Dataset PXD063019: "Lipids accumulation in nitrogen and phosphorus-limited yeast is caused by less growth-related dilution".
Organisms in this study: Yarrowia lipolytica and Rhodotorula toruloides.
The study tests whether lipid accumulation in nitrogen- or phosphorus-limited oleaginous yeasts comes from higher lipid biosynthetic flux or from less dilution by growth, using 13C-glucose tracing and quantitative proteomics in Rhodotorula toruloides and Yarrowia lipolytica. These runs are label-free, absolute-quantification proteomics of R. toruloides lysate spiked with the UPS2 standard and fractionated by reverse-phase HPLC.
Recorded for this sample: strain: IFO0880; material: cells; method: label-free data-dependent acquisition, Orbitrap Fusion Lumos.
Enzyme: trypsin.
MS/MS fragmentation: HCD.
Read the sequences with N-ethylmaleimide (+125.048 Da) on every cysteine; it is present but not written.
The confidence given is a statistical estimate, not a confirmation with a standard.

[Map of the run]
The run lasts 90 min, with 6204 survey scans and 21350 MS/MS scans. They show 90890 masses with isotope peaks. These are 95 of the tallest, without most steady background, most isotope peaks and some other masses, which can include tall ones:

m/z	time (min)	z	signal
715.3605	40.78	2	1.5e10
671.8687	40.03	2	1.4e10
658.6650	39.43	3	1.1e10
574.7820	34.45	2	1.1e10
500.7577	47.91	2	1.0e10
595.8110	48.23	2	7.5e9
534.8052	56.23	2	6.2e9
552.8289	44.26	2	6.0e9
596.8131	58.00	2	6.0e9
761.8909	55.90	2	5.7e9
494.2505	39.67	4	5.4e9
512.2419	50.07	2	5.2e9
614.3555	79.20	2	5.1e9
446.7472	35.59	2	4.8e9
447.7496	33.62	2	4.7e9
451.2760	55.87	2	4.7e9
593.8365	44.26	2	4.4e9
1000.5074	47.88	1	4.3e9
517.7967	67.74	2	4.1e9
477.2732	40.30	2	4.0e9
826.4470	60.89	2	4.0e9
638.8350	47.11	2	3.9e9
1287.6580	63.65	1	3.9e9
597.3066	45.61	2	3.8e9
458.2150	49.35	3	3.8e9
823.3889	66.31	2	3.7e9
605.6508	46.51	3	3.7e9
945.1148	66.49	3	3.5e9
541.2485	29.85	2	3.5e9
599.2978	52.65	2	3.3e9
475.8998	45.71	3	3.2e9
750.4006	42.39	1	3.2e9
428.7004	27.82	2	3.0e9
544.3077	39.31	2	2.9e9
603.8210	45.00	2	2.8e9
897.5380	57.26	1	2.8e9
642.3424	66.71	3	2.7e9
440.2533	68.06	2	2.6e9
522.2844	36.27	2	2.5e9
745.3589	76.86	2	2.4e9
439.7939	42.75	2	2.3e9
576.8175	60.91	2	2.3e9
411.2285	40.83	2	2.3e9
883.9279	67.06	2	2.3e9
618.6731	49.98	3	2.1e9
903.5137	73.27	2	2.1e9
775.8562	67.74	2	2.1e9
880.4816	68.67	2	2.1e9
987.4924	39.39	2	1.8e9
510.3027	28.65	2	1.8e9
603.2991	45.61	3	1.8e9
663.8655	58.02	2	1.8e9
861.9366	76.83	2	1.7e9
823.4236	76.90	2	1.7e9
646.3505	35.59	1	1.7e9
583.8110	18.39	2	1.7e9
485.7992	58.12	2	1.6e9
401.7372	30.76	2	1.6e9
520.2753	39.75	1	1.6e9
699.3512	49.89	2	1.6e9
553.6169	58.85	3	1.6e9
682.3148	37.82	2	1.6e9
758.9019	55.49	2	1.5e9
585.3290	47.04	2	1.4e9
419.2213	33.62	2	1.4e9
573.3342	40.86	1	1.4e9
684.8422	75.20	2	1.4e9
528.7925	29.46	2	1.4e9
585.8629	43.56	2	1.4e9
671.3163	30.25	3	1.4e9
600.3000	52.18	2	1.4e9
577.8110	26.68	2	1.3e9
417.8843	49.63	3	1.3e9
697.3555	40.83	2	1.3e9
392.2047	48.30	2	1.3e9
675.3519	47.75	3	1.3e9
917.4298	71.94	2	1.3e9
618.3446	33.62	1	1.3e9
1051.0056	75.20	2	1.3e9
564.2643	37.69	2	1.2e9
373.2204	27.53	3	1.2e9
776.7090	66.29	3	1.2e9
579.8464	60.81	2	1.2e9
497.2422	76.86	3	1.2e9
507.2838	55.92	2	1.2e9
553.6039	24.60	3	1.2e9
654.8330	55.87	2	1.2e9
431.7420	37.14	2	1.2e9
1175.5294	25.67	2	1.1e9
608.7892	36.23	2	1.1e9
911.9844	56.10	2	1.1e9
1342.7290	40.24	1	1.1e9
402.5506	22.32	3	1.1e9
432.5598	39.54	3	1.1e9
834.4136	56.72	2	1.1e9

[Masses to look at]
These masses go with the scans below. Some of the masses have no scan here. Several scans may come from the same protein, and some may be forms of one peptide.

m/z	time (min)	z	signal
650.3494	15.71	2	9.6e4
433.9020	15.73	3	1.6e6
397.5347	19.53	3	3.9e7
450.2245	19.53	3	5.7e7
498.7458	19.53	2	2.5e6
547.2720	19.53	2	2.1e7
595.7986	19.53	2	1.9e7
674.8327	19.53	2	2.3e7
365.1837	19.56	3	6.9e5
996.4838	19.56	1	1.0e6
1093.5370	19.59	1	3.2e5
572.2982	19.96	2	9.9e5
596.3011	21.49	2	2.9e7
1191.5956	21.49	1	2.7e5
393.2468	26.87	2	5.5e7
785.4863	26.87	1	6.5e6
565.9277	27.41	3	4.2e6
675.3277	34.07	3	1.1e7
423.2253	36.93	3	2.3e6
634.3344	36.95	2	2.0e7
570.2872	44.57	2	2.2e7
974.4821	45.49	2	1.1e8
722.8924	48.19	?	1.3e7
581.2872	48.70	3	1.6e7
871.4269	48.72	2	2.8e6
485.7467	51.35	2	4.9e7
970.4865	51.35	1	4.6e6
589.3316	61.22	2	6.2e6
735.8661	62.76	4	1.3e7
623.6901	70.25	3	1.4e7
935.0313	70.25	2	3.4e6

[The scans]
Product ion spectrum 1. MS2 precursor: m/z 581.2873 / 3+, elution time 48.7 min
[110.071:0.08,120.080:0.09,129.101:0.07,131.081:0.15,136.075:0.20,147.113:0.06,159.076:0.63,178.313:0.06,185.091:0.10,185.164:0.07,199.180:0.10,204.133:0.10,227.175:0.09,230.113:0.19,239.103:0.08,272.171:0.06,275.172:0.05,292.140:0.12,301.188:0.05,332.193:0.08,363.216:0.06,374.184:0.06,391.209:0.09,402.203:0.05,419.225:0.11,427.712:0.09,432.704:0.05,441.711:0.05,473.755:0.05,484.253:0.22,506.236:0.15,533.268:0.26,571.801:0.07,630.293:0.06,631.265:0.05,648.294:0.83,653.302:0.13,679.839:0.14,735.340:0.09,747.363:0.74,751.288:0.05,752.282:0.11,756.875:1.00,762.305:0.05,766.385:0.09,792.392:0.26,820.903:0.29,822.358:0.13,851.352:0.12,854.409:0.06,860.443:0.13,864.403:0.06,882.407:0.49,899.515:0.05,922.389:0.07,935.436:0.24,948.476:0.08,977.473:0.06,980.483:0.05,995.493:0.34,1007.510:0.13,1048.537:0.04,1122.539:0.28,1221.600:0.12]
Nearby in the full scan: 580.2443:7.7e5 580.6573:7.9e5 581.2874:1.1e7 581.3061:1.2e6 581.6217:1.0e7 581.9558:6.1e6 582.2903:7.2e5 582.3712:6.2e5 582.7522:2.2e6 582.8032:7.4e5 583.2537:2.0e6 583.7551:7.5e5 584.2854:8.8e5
Top hit: TGAPGHVDFLVDNSGAGK - secure
Source protein: Uncharacterized protein (AAT19DRAFT_8769, A0A2T0AI56)
Labelled peaks:
imm H	110.071
imm F	120.080
y1-H2O+	129.101
a2+	131.081
y1+	147.113
b2+	159.076
y2+	204.133
b3+	230.113
y3+	275.172
int(PGH)	292.140
y4+	332.193
y8++	374.184
int(PGHV)	391.209
y5+	419.225
b9-H2O++	432.704
b9++	441.711
int(PGHVD)	506.236
y6+	533.268
y7-NH3+	631.265
y7+	648.294
int(PGHVDF)	653.302
y13++	679.839
b8+	735.340
y8+	747.363
y15++	756.875
y16++	792.392
y17++	820.903
a9+	854.409
y9+	860.443
b9-H2O+	864.403
b9+	882.407
b10-H2O+	977.473
b10+	995.493
y10+	1007.510
y11+	1122.539
y12+	1221.600

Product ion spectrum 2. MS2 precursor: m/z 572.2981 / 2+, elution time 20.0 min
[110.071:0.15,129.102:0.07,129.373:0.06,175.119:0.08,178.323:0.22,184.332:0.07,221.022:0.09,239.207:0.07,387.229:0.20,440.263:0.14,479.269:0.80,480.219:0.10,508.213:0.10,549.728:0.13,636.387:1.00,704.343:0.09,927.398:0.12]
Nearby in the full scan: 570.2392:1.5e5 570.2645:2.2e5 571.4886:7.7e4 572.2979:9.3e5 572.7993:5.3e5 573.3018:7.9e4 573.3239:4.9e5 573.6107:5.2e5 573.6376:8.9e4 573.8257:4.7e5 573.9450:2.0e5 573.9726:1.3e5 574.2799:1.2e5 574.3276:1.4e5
Top hit: ADPSHPVPPAR - secure
Source protein: WD40-repeat-containing domain protein (AAT19DRAFT_14438, A0A2T0ABP8)
Labelled peaks:
imm H	110.071
y1+	175.119
y7++	387.229
y4+	440.263
y9++	479.269
a5+	480.219
b5+	508.213
y6+	636.387
b7+	704.343

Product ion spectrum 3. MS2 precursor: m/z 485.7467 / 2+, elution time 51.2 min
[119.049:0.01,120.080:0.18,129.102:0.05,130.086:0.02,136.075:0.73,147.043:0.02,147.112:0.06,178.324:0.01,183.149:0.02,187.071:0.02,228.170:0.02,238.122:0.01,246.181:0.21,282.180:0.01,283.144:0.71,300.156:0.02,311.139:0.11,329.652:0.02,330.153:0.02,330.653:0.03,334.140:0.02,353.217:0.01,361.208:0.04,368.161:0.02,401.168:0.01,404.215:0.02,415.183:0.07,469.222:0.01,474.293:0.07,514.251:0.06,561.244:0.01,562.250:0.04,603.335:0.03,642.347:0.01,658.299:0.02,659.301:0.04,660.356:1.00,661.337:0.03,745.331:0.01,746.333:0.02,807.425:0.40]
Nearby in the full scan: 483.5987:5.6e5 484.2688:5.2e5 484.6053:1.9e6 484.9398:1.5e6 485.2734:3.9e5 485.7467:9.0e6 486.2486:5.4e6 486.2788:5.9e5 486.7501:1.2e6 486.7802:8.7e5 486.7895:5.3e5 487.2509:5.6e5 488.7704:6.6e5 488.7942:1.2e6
Top hit: YFGELDVK - secure
Source protein: ATP phosphoribosyltransferase (AAT19DRAFT_9888, A0A2T0A1B0)
Labelled peaks:
imm F	120.080
y1-H2O+	129.102
y1-NH3+	130.086
imm Y	136.075
y1+	147.112
int(GE)	187.071
y2-H2O+	228.170
y2+	246.181
a2+	283.144
int(GEL)	300.156
b2+	311.139
int(FGE)	334.140
y3+	361.208
b3+	368.161
y7++	404.215
int(GELD)	415.183
y4+	474.293
y5+	603.335
y6-H2O+	642.347
y6+	660.356
y7+	807.425

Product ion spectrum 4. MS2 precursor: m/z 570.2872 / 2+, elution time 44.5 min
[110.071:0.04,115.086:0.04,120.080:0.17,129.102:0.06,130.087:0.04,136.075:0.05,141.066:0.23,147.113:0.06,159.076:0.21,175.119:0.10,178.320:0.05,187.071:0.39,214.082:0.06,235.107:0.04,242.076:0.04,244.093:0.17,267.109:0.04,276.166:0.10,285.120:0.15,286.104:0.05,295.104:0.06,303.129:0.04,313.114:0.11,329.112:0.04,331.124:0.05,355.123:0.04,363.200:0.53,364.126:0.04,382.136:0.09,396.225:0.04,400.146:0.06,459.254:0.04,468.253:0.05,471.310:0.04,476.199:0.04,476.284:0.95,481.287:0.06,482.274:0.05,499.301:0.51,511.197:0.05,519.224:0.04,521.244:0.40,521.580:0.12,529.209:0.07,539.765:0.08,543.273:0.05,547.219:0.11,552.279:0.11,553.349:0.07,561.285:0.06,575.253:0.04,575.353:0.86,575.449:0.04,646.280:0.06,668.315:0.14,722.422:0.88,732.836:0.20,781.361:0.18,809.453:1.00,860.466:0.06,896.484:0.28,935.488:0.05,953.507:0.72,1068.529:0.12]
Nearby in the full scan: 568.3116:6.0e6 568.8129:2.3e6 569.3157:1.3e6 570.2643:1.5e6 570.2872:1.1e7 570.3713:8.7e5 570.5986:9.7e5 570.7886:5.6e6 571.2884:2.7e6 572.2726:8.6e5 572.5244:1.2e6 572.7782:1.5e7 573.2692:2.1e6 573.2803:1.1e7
Top hit: ADGSSFVLSTR - secure
Source protein: WD40-repeat-containing domain protein (AAT19DRAFT_14438, A0A2T0ABP8)
Labelled peaks:
imm F	120.080
a2+	159.076
y1+	175.119
b2+	187.071
int(SF)	235.107
b3+	244.093
y2+	276.166
a4+	303.129
b4-H2O+	313.114
b4+	331.124
y3+	363.200
y7-H2O++	396.225
b5-H2O+	400.146
y4-NH3+	459.254
y9-H2O++	468.253
y4+	476.284
b6-H2O+	547.219
prec-H2O++	561.285
y5+	575.353
b7-H2O+	646.280
y6+	722.422
y7+	809.453
y8+	896.484
y9-H2O+	935.488
y9+	953.507
y10+	1068.529

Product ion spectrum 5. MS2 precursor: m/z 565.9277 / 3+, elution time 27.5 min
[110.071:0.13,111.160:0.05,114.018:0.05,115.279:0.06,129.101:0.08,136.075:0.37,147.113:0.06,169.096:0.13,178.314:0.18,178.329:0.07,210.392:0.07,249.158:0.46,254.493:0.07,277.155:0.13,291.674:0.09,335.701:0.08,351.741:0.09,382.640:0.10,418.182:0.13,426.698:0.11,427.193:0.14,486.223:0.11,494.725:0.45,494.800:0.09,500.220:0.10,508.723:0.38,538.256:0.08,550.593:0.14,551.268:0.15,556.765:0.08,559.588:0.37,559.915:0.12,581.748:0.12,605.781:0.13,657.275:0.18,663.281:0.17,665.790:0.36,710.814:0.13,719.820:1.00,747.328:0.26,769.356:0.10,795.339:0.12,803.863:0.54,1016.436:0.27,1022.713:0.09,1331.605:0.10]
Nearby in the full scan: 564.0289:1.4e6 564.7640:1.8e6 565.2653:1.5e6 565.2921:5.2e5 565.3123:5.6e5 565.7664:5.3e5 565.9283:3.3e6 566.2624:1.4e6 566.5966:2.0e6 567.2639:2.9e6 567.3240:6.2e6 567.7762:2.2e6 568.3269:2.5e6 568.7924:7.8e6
Top hit: unassigned

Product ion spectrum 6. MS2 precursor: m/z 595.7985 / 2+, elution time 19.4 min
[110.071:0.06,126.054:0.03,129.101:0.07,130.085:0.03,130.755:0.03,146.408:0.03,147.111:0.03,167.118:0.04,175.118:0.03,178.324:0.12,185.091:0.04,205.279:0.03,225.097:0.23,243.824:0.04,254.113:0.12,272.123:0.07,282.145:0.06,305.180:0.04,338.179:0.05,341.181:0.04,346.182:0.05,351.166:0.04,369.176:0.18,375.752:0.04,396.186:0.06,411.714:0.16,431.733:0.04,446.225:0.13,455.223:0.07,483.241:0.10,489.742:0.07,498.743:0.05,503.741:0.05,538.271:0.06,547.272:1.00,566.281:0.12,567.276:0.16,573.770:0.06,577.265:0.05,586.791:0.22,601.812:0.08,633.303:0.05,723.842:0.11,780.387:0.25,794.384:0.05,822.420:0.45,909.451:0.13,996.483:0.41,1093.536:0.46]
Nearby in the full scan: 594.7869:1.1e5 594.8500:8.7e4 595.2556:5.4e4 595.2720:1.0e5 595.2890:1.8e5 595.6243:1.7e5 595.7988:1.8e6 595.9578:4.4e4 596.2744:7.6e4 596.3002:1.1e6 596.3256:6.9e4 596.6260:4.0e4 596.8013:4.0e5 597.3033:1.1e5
Top hit: PPSSPEIHGNR - secure
Source protein: RHTO0S07e02872g1_1 (RHTO0S_07e02872g, A0A061AYE0)
Labelled peaks:
imm H	110.071
a2+	167.118
y1+	175.118
int(PS)	185.091
int(PSS-H2O)	254.113
int(PSS)	272.123
b3+	282.145
a4+	341.181
y3+	346.182
b4-H2O+	351.166
b4+	369.176
y7++	411.714
y8-H2O++	446.225
y4+	483.241
y9-H2O++	489.742
y9++	498.743
y10-H2O++	538.271
y10++	547.272
b6-H2O+	577.265
prec-H2O++	586.791
y7+	822.420
y8+	909.451
y9+	996.483
y10+	1093.536

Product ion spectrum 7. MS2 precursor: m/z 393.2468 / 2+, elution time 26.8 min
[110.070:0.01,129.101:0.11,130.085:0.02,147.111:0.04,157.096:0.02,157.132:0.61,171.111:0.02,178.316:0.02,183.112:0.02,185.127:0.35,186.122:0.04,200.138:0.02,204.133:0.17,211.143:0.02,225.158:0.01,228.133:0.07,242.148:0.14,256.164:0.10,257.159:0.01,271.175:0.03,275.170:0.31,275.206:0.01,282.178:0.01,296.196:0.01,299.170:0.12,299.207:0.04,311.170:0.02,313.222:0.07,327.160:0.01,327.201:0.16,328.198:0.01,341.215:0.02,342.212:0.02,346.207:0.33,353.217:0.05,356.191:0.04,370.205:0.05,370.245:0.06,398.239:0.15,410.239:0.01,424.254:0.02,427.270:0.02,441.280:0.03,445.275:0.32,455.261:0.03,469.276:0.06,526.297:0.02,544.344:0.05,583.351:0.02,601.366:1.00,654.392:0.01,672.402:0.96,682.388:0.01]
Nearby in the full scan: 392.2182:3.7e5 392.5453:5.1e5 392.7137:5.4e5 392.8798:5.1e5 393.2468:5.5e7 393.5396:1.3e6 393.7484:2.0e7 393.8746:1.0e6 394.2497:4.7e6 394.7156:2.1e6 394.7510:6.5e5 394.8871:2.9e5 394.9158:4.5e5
Top hit: IAGVVAAGK - secure
Source protein: ATP phosphoribosyltransferase (AAT19DRAFT_9888, A0A2T0A1B0)
Labelled peaks:
y1-H2O+	129.101
y1-NH3+	130.085
y1+	147.111
int(GV)	157.096
a2+	157.132
int(VA)	171.111
b2+	185.127
y2-H2O+	186.122
y2+	204.133
int(AGV)	228.133
b3+	242.148
int(GVV)	256.164
y3-H2O+	257.159
y3+	275.170
int(VAAG)	299.170
a4+	313.222
int(AGVV)	327.201
y4-H2O+	328.198
b4+	341.215
y4+	346.207
y5+	445.275
y6+	544.344
y7+	601.366
y8+	672.402

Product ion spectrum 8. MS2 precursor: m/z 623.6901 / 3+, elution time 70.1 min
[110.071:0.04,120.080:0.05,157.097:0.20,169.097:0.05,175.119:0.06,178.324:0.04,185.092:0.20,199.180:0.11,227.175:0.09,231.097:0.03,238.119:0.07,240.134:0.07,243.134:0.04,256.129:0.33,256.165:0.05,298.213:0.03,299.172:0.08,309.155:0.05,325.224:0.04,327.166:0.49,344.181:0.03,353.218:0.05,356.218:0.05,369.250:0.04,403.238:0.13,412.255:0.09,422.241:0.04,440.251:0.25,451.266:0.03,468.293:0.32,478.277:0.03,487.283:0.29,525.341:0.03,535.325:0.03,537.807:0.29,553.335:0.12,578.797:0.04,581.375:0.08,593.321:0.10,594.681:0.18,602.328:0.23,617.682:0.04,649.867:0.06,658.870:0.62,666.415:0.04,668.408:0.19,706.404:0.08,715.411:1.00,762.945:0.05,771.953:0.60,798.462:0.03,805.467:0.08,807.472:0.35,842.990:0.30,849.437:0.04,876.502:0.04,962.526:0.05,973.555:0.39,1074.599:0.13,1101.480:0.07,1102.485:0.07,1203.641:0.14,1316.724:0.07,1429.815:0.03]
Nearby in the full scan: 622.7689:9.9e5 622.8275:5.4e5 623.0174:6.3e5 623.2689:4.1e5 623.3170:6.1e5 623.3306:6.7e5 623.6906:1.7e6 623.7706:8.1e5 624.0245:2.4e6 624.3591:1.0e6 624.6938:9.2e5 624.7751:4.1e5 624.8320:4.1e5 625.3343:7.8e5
Top hit: SPAAILLETPAHSLPPVR - secure
Source protein: WD40-repeat-containing domain protein (AAT19DRAFT_14438, A0A2T0ABP8)
Labelled peaks:
imm H	110.071
a2+	157.097
int(PA)	169.097
y1+	175.119
b2+	185.092
int(IL-CO)	199.180
int(IL)	227.175
int(ET)	231.097
b3-H2O+	238.119
int(PAA)	240.134
int(LE)	243.134
b3+	256.129
int(AAI)	256.165
int(AIL)	298.213
a4+	299.172
b4-H2O+	309.155
b4+	327.166
int(LET)	344.181
int(PAAI)	353.218
int(LLE)	356.218
int(AAIL)	369.250
y7++	403.238
a5+	412.255
b5-H2O+	422.241
b5+	440.251
y4-NH3+	451.266
y4+	468.293
y9-H2O++	478.277
y9++	487.283
a6+	525.341
b6-H2O+	535.325
y10++	537.807
b6+	553.335
y5+	581.375
y11-H2O++	593.321
y17+++	594.681
y11++	602.328
prec-H2O+++	617.682
y12-H2O++	649.867
y12++	658.870
b7+	666.415
y6+	668.408
y13-H2O++	706.404
y13++	715.411
y14-H2O++	762.945
y14++	771.953
y15-H2O++	798.462
y7+	805.467
y15++	807.472
y16++	842.990
y8+	876.502
y9+	973.555
y10+	1074.599
y11+	1203.641
y12+	1316.724
y13+	1429.815

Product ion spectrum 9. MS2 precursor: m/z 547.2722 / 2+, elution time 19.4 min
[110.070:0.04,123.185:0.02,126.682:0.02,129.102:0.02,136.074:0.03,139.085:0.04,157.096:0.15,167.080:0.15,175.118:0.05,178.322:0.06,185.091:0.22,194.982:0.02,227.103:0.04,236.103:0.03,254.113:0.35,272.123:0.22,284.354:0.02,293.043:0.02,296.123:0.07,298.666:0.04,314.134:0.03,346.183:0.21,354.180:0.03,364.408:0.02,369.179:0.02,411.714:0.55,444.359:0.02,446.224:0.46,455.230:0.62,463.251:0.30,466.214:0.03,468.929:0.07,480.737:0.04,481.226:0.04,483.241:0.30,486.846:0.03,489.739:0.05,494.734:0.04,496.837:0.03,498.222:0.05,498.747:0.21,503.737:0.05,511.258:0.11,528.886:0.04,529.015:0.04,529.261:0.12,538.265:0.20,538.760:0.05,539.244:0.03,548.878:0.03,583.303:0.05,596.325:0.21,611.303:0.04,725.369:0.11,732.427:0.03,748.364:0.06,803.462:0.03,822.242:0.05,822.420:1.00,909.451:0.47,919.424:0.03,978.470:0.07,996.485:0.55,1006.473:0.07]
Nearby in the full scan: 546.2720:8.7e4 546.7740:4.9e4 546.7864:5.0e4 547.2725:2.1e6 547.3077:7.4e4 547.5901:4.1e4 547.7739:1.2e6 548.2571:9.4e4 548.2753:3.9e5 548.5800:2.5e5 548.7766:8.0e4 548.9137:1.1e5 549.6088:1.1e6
Relative to scan 6, the neutral mass is about 97.05 Da lighter. The two peak together, so the shorter may have broken off the longer in the ion source. Recurring here: scan 6's y1+, y3+, y4+, y7+, y7++, y8+, y9+ and y9++. Moved by the same mass: that scan's b3+ to 185.091 (b2+ here), b4+ to 272.123 (b3+ here).
Top hit: PSSPEIHGNR - secure
Source protein: RHTO0S07e02872g1_1 (RHTO0S_07e02872g, A0A061AYE0)
Labelled peaks:
imm H	110.070
a2+	157.096
b2-H2O+	167.080
y1+	175.118
b2+	185.091
int(PE)	227.103
b3-H2O+	254.113
b3+	272.123
int(SPE-H2O)	296.123
y5++	298.666
int(SPE)	314.134
y3+	346.183
y6-H2O++	354.180
b4+	369.179
y7++	411.714
y8-H2O++	446.224
y8++	455.230
y4-NH3+	466.214
y4+	483.241
y9-H2O++	489.739
b5+	498.222
y9++	498.747
prec-H2O++	538.265
prec-NH3++	538.760
y5+	596.325
b6+	611.303
y6+	725.369
b7+	748.364
y7+	822.420
y8+	909.451
b9+	919.424
y9-H2O+	978.470
y9+	996.485

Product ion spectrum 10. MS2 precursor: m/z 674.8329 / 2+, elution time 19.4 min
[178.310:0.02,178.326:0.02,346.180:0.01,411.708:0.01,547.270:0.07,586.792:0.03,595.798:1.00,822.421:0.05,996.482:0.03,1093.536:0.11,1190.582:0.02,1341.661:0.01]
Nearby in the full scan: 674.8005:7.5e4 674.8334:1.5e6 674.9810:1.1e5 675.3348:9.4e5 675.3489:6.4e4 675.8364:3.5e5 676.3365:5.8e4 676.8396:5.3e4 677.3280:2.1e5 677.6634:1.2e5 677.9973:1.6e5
Against scan 6, the neutral mass is about 158.07 Da heavier. The two peak together, so the shorter may have broken off the longer in the ion source. Recurring here: scan 6's y3+, y7+, y7++, y9+, y10+ and y10++.
Top hit: SAPPSSPEIHGNR - probable
Source protein: RHTO0S07e02872g1_1 (RHTO0S_07e02872g, A0A061AYE0)
Labelled peaks:
y3+	346.180
y7++	411.708
y10++	547.270
y11-H2O++	586.792
y11++	595.798
y7+	822.421
y9+	996.482
y10+	1093.536
y11+	1190.582

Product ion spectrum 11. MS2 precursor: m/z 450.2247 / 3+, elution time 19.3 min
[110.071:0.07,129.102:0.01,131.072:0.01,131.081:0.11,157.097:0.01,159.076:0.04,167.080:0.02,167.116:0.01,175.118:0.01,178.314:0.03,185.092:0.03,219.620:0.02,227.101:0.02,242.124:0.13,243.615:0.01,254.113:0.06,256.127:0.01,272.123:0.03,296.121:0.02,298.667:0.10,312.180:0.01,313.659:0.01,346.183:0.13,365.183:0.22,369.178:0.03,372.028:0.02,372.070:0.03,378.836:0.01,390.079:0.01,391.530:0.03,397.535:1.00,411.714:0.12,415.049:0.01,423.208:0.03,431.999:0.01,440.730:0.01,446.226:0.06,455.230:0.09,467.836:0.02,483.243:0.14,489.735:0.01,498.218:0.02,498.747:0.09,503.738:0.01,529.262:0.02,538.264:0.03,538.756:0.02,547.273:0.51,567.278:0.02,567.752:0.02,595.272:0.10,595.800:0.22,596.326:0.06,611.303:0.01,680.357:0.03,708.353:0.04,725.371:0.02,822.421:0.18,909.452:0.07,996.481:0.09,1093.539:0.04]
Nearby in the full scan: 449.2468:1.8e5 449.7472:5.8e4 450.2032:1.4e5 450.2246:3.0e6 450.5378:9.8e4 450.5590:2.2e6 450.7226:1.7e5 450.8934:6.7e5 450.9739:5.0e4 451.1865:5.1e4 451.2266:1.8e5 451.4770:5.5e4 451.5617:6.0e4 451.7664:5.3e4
The same neutral mass as scan 10, in a different charge state and at about the same time. The peaks in common include that scan's y3+, y7+, y7++, y9+, y10+, y10++ and y11++.
Top hit: SAPPSSPEIHGNR - secure
Source protein: RHTO0S07e02872g1_1 (RHTO0S_07e02872g, A0A061AYE0)
Labelled peaks:
imm H	110.071
a2+	131.081
int(PS-CO)	157.097
b2+	159.076
int(PS-H2O)	167.080
y1+	175.118
int(PS)	185.092
int(PE)	227.101
y4++	242.124
int(PSS-H2O)	254.113
b3+	256.127
int(PSS)	272.123
y5++	298.667
y3+	346.183
y10+++	365.183
int(PPSS)	369.178
y11+++	397.535
y7++	411.714
y8-H2O++	446.226
y8++	455.230
y4+	483.243
int(PSSPE)	498.218
y9++	498.747
y10-H2O++	538.264
y10-NH3++	538.756
y10++	547.273
int(PPSSPE)	595.272
y11++	595.800
y5+	596.326
int(PSSPEI)	611.303
y6+	725.371
y7+	822.421
y8+	909.452
y9+	996.481
y10+	1093.539

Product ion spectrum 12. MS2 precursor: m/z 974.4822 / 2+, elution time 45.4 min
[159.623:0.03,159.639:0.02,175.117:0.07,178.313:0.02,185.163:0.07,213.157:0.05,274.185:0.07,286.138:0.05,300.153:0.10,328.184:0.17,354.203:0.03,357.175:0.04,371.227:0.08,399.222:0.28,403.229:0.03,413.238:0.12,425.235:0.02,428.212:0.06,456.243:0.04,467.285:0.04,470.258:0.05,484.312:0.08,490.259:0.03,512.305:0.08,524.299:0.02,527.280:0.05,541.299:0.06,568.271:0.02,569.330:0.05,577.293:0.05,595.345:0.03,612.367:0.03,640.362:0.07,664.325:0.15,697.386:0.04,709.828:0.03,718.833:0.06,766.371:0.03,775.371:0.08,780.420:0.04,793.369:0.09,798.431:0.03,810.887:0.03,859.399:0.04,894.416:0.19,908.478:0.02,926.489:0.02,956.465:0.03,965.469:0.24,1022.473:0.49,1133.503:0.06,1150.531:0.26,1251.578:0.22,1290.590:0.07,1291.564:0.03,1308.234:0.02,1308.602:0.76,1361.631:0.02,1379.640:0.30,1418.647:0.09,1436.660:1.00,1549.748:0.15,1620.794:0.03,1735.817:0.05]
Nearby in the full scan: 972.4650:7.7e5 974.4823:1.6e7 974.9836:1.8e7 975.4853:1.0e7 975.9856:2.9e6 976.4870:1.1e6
Top hit: LVDALGAGTQGATESSSEVR - secure
Source protein: TBP-associated factor 6 (RHTO0S_07e08306g, A0A061B0U2)
Labelled peaks:
y1+	175.117
a2+	185.163
b2+	213.157
y2+	274.185
int(VDA)	286.138
int(DAL)	300.153
b3+	328.184
int(DALG)	357.175
a4+	371.227
b4+	399.222
y3+	403.229
a5+	484.312
y4+	490.259
b5+	512.305
b6+	569.330
y5+	577.293
a7+	612.367
b7+	640.362
y6+	664.325
b8+	697.386
y15-H2O++	709.828
y15++	718.833
y16-H2O++	766.371
y16++	775.371
b9-H2O+	780.420
y7+	793.369
b9+	798.431
y17++	810.887
y18-H2O++	859.399
y8+	894.416
b10-H2O+	908.478
b10+	926.489
y9+	965.469
y10+	1022.473
y11-NH3+	1133.503
y11+	1150.531
y12+	1251.578
y13-H2O+	1290.590
y13-NH3+	1291.564
y13+	1308.602
y14-H2O+	1361.631
y14+	1379.640
y15-H2O+	1418.647
y15+	1436.660
y16+	1549.748
y17+	1620.794
y18+	1735.817

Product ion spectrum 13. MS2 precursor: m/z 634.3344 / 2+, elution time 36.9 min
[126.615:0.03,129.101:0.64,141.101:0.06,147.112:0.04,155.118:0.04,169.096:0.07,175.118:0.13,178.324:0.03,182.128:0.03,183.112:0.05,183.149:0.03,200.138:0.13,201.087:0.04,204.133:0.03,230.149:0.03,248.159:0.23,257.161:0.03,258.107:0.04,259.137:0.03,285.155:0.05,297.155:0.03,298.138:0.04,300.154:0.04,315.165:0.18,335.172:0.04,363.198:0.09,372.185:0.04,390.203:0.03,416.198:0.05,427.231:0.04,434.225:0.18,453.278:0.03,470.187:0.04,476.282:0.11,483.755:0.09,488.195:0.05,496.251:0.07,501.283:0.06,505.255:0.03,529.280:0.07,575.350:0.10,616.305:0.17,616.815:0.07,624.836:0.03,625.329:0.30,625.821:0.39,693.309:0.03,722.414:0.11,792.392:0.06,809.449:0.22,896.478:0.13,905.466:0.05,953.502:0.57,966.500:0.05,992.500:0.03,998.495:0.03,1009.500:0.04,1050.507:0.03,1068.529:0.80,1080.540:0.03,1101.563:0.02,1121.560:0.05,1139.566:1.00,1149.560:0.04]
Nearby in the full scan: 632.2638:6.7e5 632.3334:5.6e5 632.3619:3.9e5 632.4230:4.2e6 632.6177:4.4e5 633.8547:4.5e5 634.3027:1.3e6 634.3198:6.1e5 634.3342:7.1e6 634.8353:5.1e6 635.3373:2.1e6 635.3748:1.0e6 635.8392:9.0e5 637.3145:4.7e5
Against scan 4, the neutral mass is about 128.09 Da heavier. Recurring here: scan 4's y3+, y4+, y5+, y6+, y7+, y8+, y9+ and y10+. Moved by the same mass: that scan's b2+ to 315.165 (b3+ here), b3+ to 372.185 (b4+ here).
Top hit: KADGSSFVLSTR - secure
Source protein: WD40-repeat-containing domain protein (AAT19DRAFT_14438, A0A2T0ABP8)
Labelled peaks:
y1+	175.118
b2-H2O+	182.128
b2-NH3+	183.112
b2+	200.138
y2-NH3+	259.137
b3-H2O+	297.155
b3-NH3+	298.138
b3+	315.165
y3+	363.198
b4+	372.185
y4+	476.282
y5+	575.350
prec-H2O++	625.329
prec-NH3++	625.821
b7+	693.309
y6+	722.414
b8+	792.392
y7+	809.449
y8+	896.478
b9+	905.466
y9+	953.502
b10+	992.500
y10-H2O+	1050.507
y10+	1068.529
y11-H2O+	1121.560
y11+	1139.566

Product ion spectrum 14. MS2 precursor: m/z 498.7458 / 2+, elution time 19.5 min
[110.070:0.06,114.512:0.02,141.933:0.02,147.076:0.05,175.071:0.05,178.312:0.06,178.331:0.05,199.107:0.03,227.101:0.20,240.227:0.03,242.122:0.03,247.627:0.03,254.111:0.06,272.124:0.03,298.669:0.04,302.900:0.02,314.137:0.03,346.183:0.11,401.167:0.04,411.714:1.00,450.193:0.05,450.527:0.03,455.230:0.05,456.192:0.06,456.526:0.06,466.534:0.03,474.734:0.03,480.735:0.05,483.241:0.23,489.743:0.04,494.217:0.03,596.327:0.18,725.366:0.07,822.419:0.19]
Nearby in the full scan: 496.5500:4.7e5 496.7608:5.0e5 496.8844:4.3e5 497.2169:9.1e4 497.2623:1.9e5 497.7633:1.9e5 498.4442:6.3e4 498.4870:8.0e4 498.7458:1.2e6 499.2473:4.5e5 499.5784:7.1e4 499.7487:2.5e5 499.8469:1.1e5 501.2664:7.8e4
Relative to scan 9, this peptide measures about 97.05 Da lighter. The two peak together, so the shorter may have broken off the longer in the ion source. Recurring here: scan 9's y3+, y4+, y5+, y5++, y6+, y7+, y7++ and y8++. Shifted by that mass: that scan's b3+ to 175.071 (b2+ here), b4+ to 272.124 (b3+ here), b5+ to 401.167 (b4+ here).
Top hit: SSPEIHGNR - secure
Source protein: RHTO0S07e02872g1_1 (RHTO0S_07e02872g, A0A061AYE0)
Labelled peaks:
imm H	110.070
a2+	147.076
b2+	175.071
int(PE-CO)	199.107
int(PE)	227.101
y4++	242.122
b3-H2O+	254.111
b3+	272.124
y5++	298.669
int(SPE)	314.137
y3+	346.183
b4+	401.167
y7++	411.714
y8++	455.230
y4+	483.241
prec-H2O++	489.743
y5+	596.327
y6+	725.366
y7+	822.419

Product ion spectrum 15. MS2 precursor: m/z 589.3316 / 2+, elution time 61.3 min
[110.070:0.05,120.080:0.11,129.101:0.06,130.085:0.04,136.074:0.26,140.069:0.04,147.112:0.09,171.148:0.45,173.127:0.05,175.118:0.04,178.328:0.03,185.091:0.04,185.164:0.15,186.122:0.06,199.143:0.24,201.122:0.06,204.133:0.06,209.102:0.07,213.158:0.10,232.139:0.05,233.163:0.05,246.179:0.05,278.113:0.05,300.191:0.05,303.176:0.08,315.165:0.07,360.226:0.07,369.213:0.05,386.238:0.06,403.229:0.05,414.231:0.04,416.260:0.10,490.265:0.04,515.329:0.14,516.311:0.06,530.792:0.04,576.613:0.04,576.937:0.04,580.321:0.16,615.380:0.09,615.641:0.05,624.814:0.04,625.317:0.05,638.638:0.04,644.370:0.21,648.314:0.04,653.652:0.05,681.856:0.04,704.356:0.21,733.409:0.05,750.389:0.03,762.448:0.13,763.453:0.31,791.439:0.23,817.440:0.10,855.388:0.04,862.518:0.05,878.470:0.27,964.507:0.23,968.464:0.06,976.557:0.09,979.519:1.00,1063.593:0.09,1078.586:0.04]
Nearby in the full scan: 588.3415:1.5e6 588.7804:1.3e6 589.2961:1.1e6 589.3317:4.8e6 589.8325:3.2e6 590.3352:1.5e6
Top hit: VVTSFEVLAGR - secure
Source protein: ATP phosphoribosyltransferase (AAT19DRAFT_9888, A0A2T0A1B0)
Labelled peaks:
imm F	120.080
a2+	171.148
y1+	175.118
int(VL-CO)	185.164
b2+	199.143
int(VL)	213.158
y2+	232.139
b3+	300.191
y3+	303.176
b4-H2O+	369.213
y4+	416.260
y9++	490.265
y5+	515.329
y10-H2O++	530.792
prec-H2O++	580.321
y6+	644.370
y7+	791.439
y8+	878.470
y9+	979.519
y10+	1078.586
Another precursor seems to contribute: LSNVFVIGAGAK/2 at m/z 588.34, with y1+ 147.112, b2+ 201.122, b3+ 315.165, y5+ 403.229, b4+ 414.231, y6+ 516.311, y7+ 615.380, y8+ 762.448

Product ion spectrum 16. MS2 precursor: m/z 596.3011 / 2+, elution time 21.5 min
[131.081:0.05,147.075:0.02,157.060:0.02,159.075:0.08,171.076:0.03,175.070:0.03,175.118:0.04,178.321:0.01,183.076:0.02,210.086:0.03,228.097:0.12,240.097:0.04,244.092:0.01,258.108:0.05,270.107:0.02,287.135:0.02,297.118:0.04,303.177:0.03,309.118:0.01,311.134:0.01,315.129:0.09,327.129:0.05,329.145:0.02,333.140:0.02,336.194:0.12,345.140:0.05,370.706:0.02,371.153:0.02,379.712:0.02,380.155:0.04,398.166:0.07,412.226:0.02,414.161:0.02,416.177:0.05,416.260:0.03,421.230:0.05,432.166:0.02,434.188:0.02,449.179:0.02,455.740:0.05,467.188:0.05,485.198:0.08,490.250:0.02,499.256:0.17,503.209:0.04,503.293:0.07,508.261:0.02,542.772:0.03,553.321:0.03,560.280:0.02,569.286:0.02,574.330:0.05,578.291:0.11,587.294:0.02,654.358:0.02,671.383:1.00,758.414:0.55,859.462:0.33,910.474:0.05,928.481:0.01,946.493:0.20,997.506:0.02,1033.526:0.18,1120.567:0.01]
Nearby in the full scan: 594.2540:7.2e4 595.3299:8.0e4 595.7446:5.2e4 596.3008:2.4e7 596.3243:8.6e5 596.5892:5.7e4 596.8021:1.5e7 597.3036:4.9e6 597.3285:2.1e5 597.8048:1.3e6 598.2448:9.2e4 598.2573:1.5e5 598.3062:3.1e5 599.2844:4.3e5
Top hit: ASSSTSPASLQR - secure
Source protein: WD40-repeat-containing domain protein (AAT19DRAFT_14438, A0A2T0ABP8)
Labelled peaks:
a2+	131.081
int(SS-CO)	147.075
int(SS-H2O)	157.060
b2+	159.075
int(SS)	175.070
y1+	175.118
b3-H2O+	228.097
y2+	303.177
b4-H2O+	315.129
b4+	333.140
y6++	336.194
y7-H2O++	370.706
y7++	379.712
b5-H2O+	416.177
y3+	416.260
y8-H2O++	421.230
b5+	434.188
b6-H2O+	503.209
y4+	503.293
y10-H2O++	508.261
y5+	574.330
prec-H2O++	587.294
y6-NH3+	654.358
y6+	671.383
y7+	758.414
y8+	859.462
y9-H2O+	928.481
y9+	946.493
y10+	1033.526
y11+	1120.567

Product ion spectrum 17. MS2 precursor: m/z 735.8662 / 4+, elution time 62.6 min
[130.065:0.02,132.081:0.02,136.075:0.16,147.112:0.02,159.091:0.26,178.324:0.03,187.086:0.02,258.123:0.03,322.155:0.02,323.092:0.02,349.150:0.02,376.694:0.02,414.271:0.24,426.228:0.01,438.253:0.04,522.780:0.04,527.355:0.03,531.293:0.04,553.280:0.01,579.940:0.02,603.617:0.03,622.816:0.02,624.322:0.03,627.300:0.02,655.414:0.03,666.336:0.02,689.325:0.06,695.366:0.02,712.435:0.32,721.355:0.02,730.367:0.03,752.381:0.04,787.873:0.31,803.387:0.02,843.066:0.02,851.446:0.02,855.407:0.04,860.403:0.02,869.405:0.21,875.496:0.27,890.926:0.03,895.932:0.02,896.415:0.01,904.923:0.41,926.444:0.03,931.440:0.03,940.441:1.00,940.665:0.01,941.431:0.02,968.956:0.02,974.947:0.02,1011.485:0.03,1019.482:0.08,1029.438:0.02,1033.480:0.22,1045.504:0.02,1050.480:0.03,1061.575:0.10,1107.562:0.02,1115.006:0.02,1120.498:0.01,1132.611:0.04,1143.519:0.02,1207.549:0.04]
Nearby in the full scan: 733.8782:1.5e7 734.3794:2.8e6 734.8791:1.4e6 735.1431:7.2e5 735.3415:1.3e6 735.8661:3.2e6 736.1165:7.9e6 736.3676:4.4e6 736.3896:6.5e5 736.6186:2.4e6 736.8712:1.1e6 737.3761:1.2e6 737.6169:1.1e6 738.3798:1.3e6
Top hit: not identified

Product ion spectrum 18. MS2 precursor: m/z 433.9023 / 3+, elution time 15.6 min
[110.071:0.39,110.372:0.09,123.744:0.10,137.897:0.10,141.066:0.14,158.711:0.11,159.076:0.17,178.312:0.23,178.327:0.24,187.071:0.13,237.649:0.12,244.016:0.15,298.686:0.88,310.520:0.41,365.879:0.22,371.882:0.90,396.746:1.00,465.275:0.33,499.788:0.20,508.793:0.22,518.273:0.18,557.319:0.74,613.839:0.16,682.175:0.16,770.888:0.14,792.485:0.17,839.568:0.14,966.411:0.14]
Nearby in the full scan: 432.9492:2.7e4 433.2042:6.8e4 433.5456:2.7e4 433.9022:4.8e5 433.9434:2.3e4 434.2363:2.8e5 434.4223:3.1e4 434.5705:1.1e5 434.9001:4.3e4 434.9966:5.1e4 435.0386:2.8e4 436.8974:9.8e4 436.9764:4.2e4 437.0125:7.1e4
Against scan 2, the neutral mass is about 156.10 Da heavier. Shifted by that mass, divided by the ion's charge: that scan's y6+ to 792.485 (y7+ here), y7++ to 465.275 (y8++ here), y9++ to 557.319 (y10++ here).
Top hit: ADPSHPVPPARR - probable
Source protein: WD40-repeat-containing domain protein (AAT19DRAFT_14438, A0A2T0ABP8)
Labelled peaks:
imm H	110.071
a2+	159.076
b2+	187.071
y5++	298.686
y10+++	371.882
y7++	396.746
y8++	465.275
y9-H2O++	499.788
y9++	508.793
int(PSHPV)	518.273
y10++	557.319
y7+	792.485

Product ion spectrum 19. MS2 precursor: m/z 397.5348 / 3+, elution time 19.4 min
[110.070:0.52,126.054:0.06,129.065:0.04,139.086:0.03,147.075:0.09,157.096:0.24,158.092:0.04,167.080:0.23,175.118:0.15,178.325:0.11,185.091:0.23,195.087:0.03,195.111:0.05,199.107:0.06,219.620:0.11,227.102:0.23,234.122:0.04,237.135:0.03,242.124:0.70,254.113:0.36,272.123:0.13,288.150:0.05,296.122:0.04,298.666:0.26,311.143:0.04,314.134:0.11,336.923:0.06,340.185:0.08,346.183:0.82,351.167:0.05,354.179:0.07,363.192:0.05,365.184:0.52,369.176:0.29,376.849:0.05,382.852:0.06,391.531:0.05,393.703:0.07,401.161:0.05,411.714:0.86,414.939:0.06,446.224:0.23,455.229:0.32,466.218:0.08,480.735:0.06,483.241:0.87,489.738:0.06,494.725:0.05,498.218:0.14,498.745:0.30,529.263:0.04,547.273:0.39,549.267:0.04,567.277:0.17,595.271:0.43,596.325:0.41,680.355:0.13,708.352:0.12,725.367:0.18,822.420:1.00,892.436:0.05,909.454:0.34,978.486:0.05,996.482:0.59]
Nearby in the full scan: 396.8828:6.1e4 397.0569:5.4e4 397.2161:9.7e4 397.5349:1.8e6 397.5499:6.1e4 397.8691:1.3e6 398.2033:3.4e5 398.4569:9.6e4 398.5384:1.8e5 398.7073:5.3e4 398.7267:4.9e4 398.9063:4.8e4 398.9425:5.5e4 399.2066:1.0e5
Same neutral mass as scan 6, at another charge and at about the same time. Recurring here: that scan's y3+, y4+, y7+, y7++, y8+, y9+, y9++ and y10++.
Top hit: PPSSPEIHGNR - secure
Source protein: RHTO0S07e02872g1_1 (RHTO0S_07e02872g, A0A061AYE0)
Labelled peaks:
imm H	110.070
int(PS-CO)	157.096
y1-NH3+	158.092
int(PS-H2O)	167.080
y1+	175.118
int(PS)	185.091
int(HG)	195.087
b2+	195.111
int(PE-CO)	199.107
int(PE)	227.102
y4++	242.124
int(PSS-H2O)	254.113
int(PSS)	272.123
int(SPE-H2O)	296.122
y5++	298.666
int(SPE)	314.134
int(PEI)	340.185
y3+	346.183
b4-H2O+	351.167
y6-H2O++	354.179
y10+++	365.184
b4+	369.176
prec-H2O+++	391.531
y7++	411.714
y8-H2O++	446.224
y8++	455.229
y4-NH3+	466.218
y4+	483.241
y9-H2O++	489.738
int(PSSPE)	498.218
y9++	498.745
y10++	547.273
a6+	567.277
b6+	595.271
y5+	596.325
a7+	680.355
b7+	708.352
y6+	725.367
y7+	822.420
y8+	909.454
y9+	996.482

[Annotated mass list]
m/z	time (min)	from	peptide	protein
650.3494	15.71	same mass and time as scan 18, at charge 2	ADPSHPVPPARR	WD40-repeat-containing domain protein (A0A2T0ABP8)
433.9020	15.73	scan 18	ADPSHPVPPARR	WD40-repeat-containing domain protein (A0A2T0ABP8)
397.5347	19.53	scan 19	PPSSPEIHGNR	RHTO0S07e02872g1_1 (A0A061AYE0)
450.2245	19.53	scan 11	SAPPSSPEIHGNR	RHTO0S07e02872g1_1 (A0A061AYE0)
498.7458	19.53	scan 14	SSPEIHGNR	RHTO0S07e02872g1_1 (A0A061AYE0)
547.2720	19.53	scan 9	PSSPEIHGNR	RHTO0S07e02872g1_1 (A0A061AYE0)
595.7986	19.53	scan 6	PPSSPEIHGNR	RHTO0S07e02872g1_1 (A0A061AYE0)
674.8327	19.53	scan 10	SAPPSSPEIHGNR	RHTO0S07e02872g1_1 (A0A061AYE0)
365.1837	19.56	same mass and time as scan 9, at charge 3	PSSPEIHGNR	RHTO0S07e02872g1_1 (A0A061AYE0)
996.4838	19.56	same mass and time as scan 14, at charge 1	SSPEIHGNR	RHTO0S07e02872g1_1 (A0A061AYE0)
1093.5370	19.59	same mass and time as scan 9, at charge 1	PSSPEIHGNR	RHTO0S07e02872g1_1 (A0A061AYE0)
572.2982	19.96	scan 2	ADPSHPVPPAR	WD40-repeat-containing domain protein (A0A2T0ABP8)
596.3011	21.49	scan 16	ASSSTSPASLQR	WD40-repeat-containing domain protein (A0A2T0ABP8)
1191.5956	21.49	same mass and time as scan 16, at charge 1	ASSSTSPASLQR	WD40-repeat-containing domain protein (A0A2T0ABP8)
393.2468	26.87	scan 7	IAGVVAAGK	ATP phosphoribosyltransferase (A0A2T0A1B0)
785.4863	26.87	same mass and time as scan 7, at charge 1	IAGVVAAGK	ATP phosphoribosyltransferase (A0A2T0A1B0)
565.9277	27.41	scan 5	unassigned	-
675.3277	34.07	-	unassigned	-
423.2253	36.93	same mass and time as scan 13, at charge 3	KADGSSFVLSTR	WD40-repeat-containing domain protein (A0A2T0ABP8)
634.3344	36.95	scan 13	KADGSSFVLSTR	WD40-repeat-containing domain protein (A0A2T0ABP8)
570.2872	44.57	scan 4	ADGSSFVLSTR	WD40-repeat-containing domain protein (A0A2T0ABP8)
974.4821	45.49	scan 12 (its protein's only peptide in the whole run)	LVDALGAGTQGATESSSEVR	TBP-associated factor 6 (A0A061B0U2) (rests on one peptide)
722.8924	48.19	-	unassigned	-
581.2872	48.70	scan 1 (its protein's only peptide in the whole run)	TGAPGHVDFLVDNSGAGK	Uncharacterized protein (A0A2T0AI56) (rests on one peptide)
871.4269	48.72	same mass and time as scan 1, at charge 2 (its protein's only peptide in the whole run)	TGAPGHVDFLVDNSGAGK	Uncharacterized protein (A0A2T0AI56) (rests on one peptide)
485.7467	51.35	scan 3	YFGELDVK	ATP phosphoribosyltransferase (A0A2T0A1B0)
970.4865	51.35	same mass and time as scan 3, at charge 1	YFGELDVK	ATP phosphoribosyltransferase (A0A2T0A1B0)
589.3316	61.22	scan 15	VVTSFEVLAGR	ATP phosphoribosyltransferase (A0A2T0A1B0)
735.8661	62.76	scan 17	unassigned	-
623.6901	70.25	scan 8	SPAAILLETPAHSLPPVR	WD40-repeat-containing domain protein (A0A2T0ABP8)
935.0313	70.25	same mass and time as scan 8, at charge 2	SPAAILLETPAHSLPPVR	WD40-repeat-containing domain protein (A0A2T0ABP8)

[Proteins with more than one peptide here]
- Scans 2, 4, 8, 13, 16 and 18: 6 peptides of WD40-repeat-containing domain protein (AAT19DRAFT_14438, A0A2T0ABP8). These scans cover residues 117-128, 242-253, 569-580 and 859-876 of its 949 residues.
- Scans 3, 7 and 15: 3 peptides of ATP phosphoribosyltransferase (AAT19DRAFT_9888, A0A2T0A1B0). These scans cover residues 126-144 and 222-230 of its 303 residues.
- Scans 6, 9, 10, 11, 14 and 19: 4 peptides of RHTO0S07e02872g1_1 (RHTO0S_07e02872g, A0A061AYE0). These scans cover residues 341-353 of its 382 residues.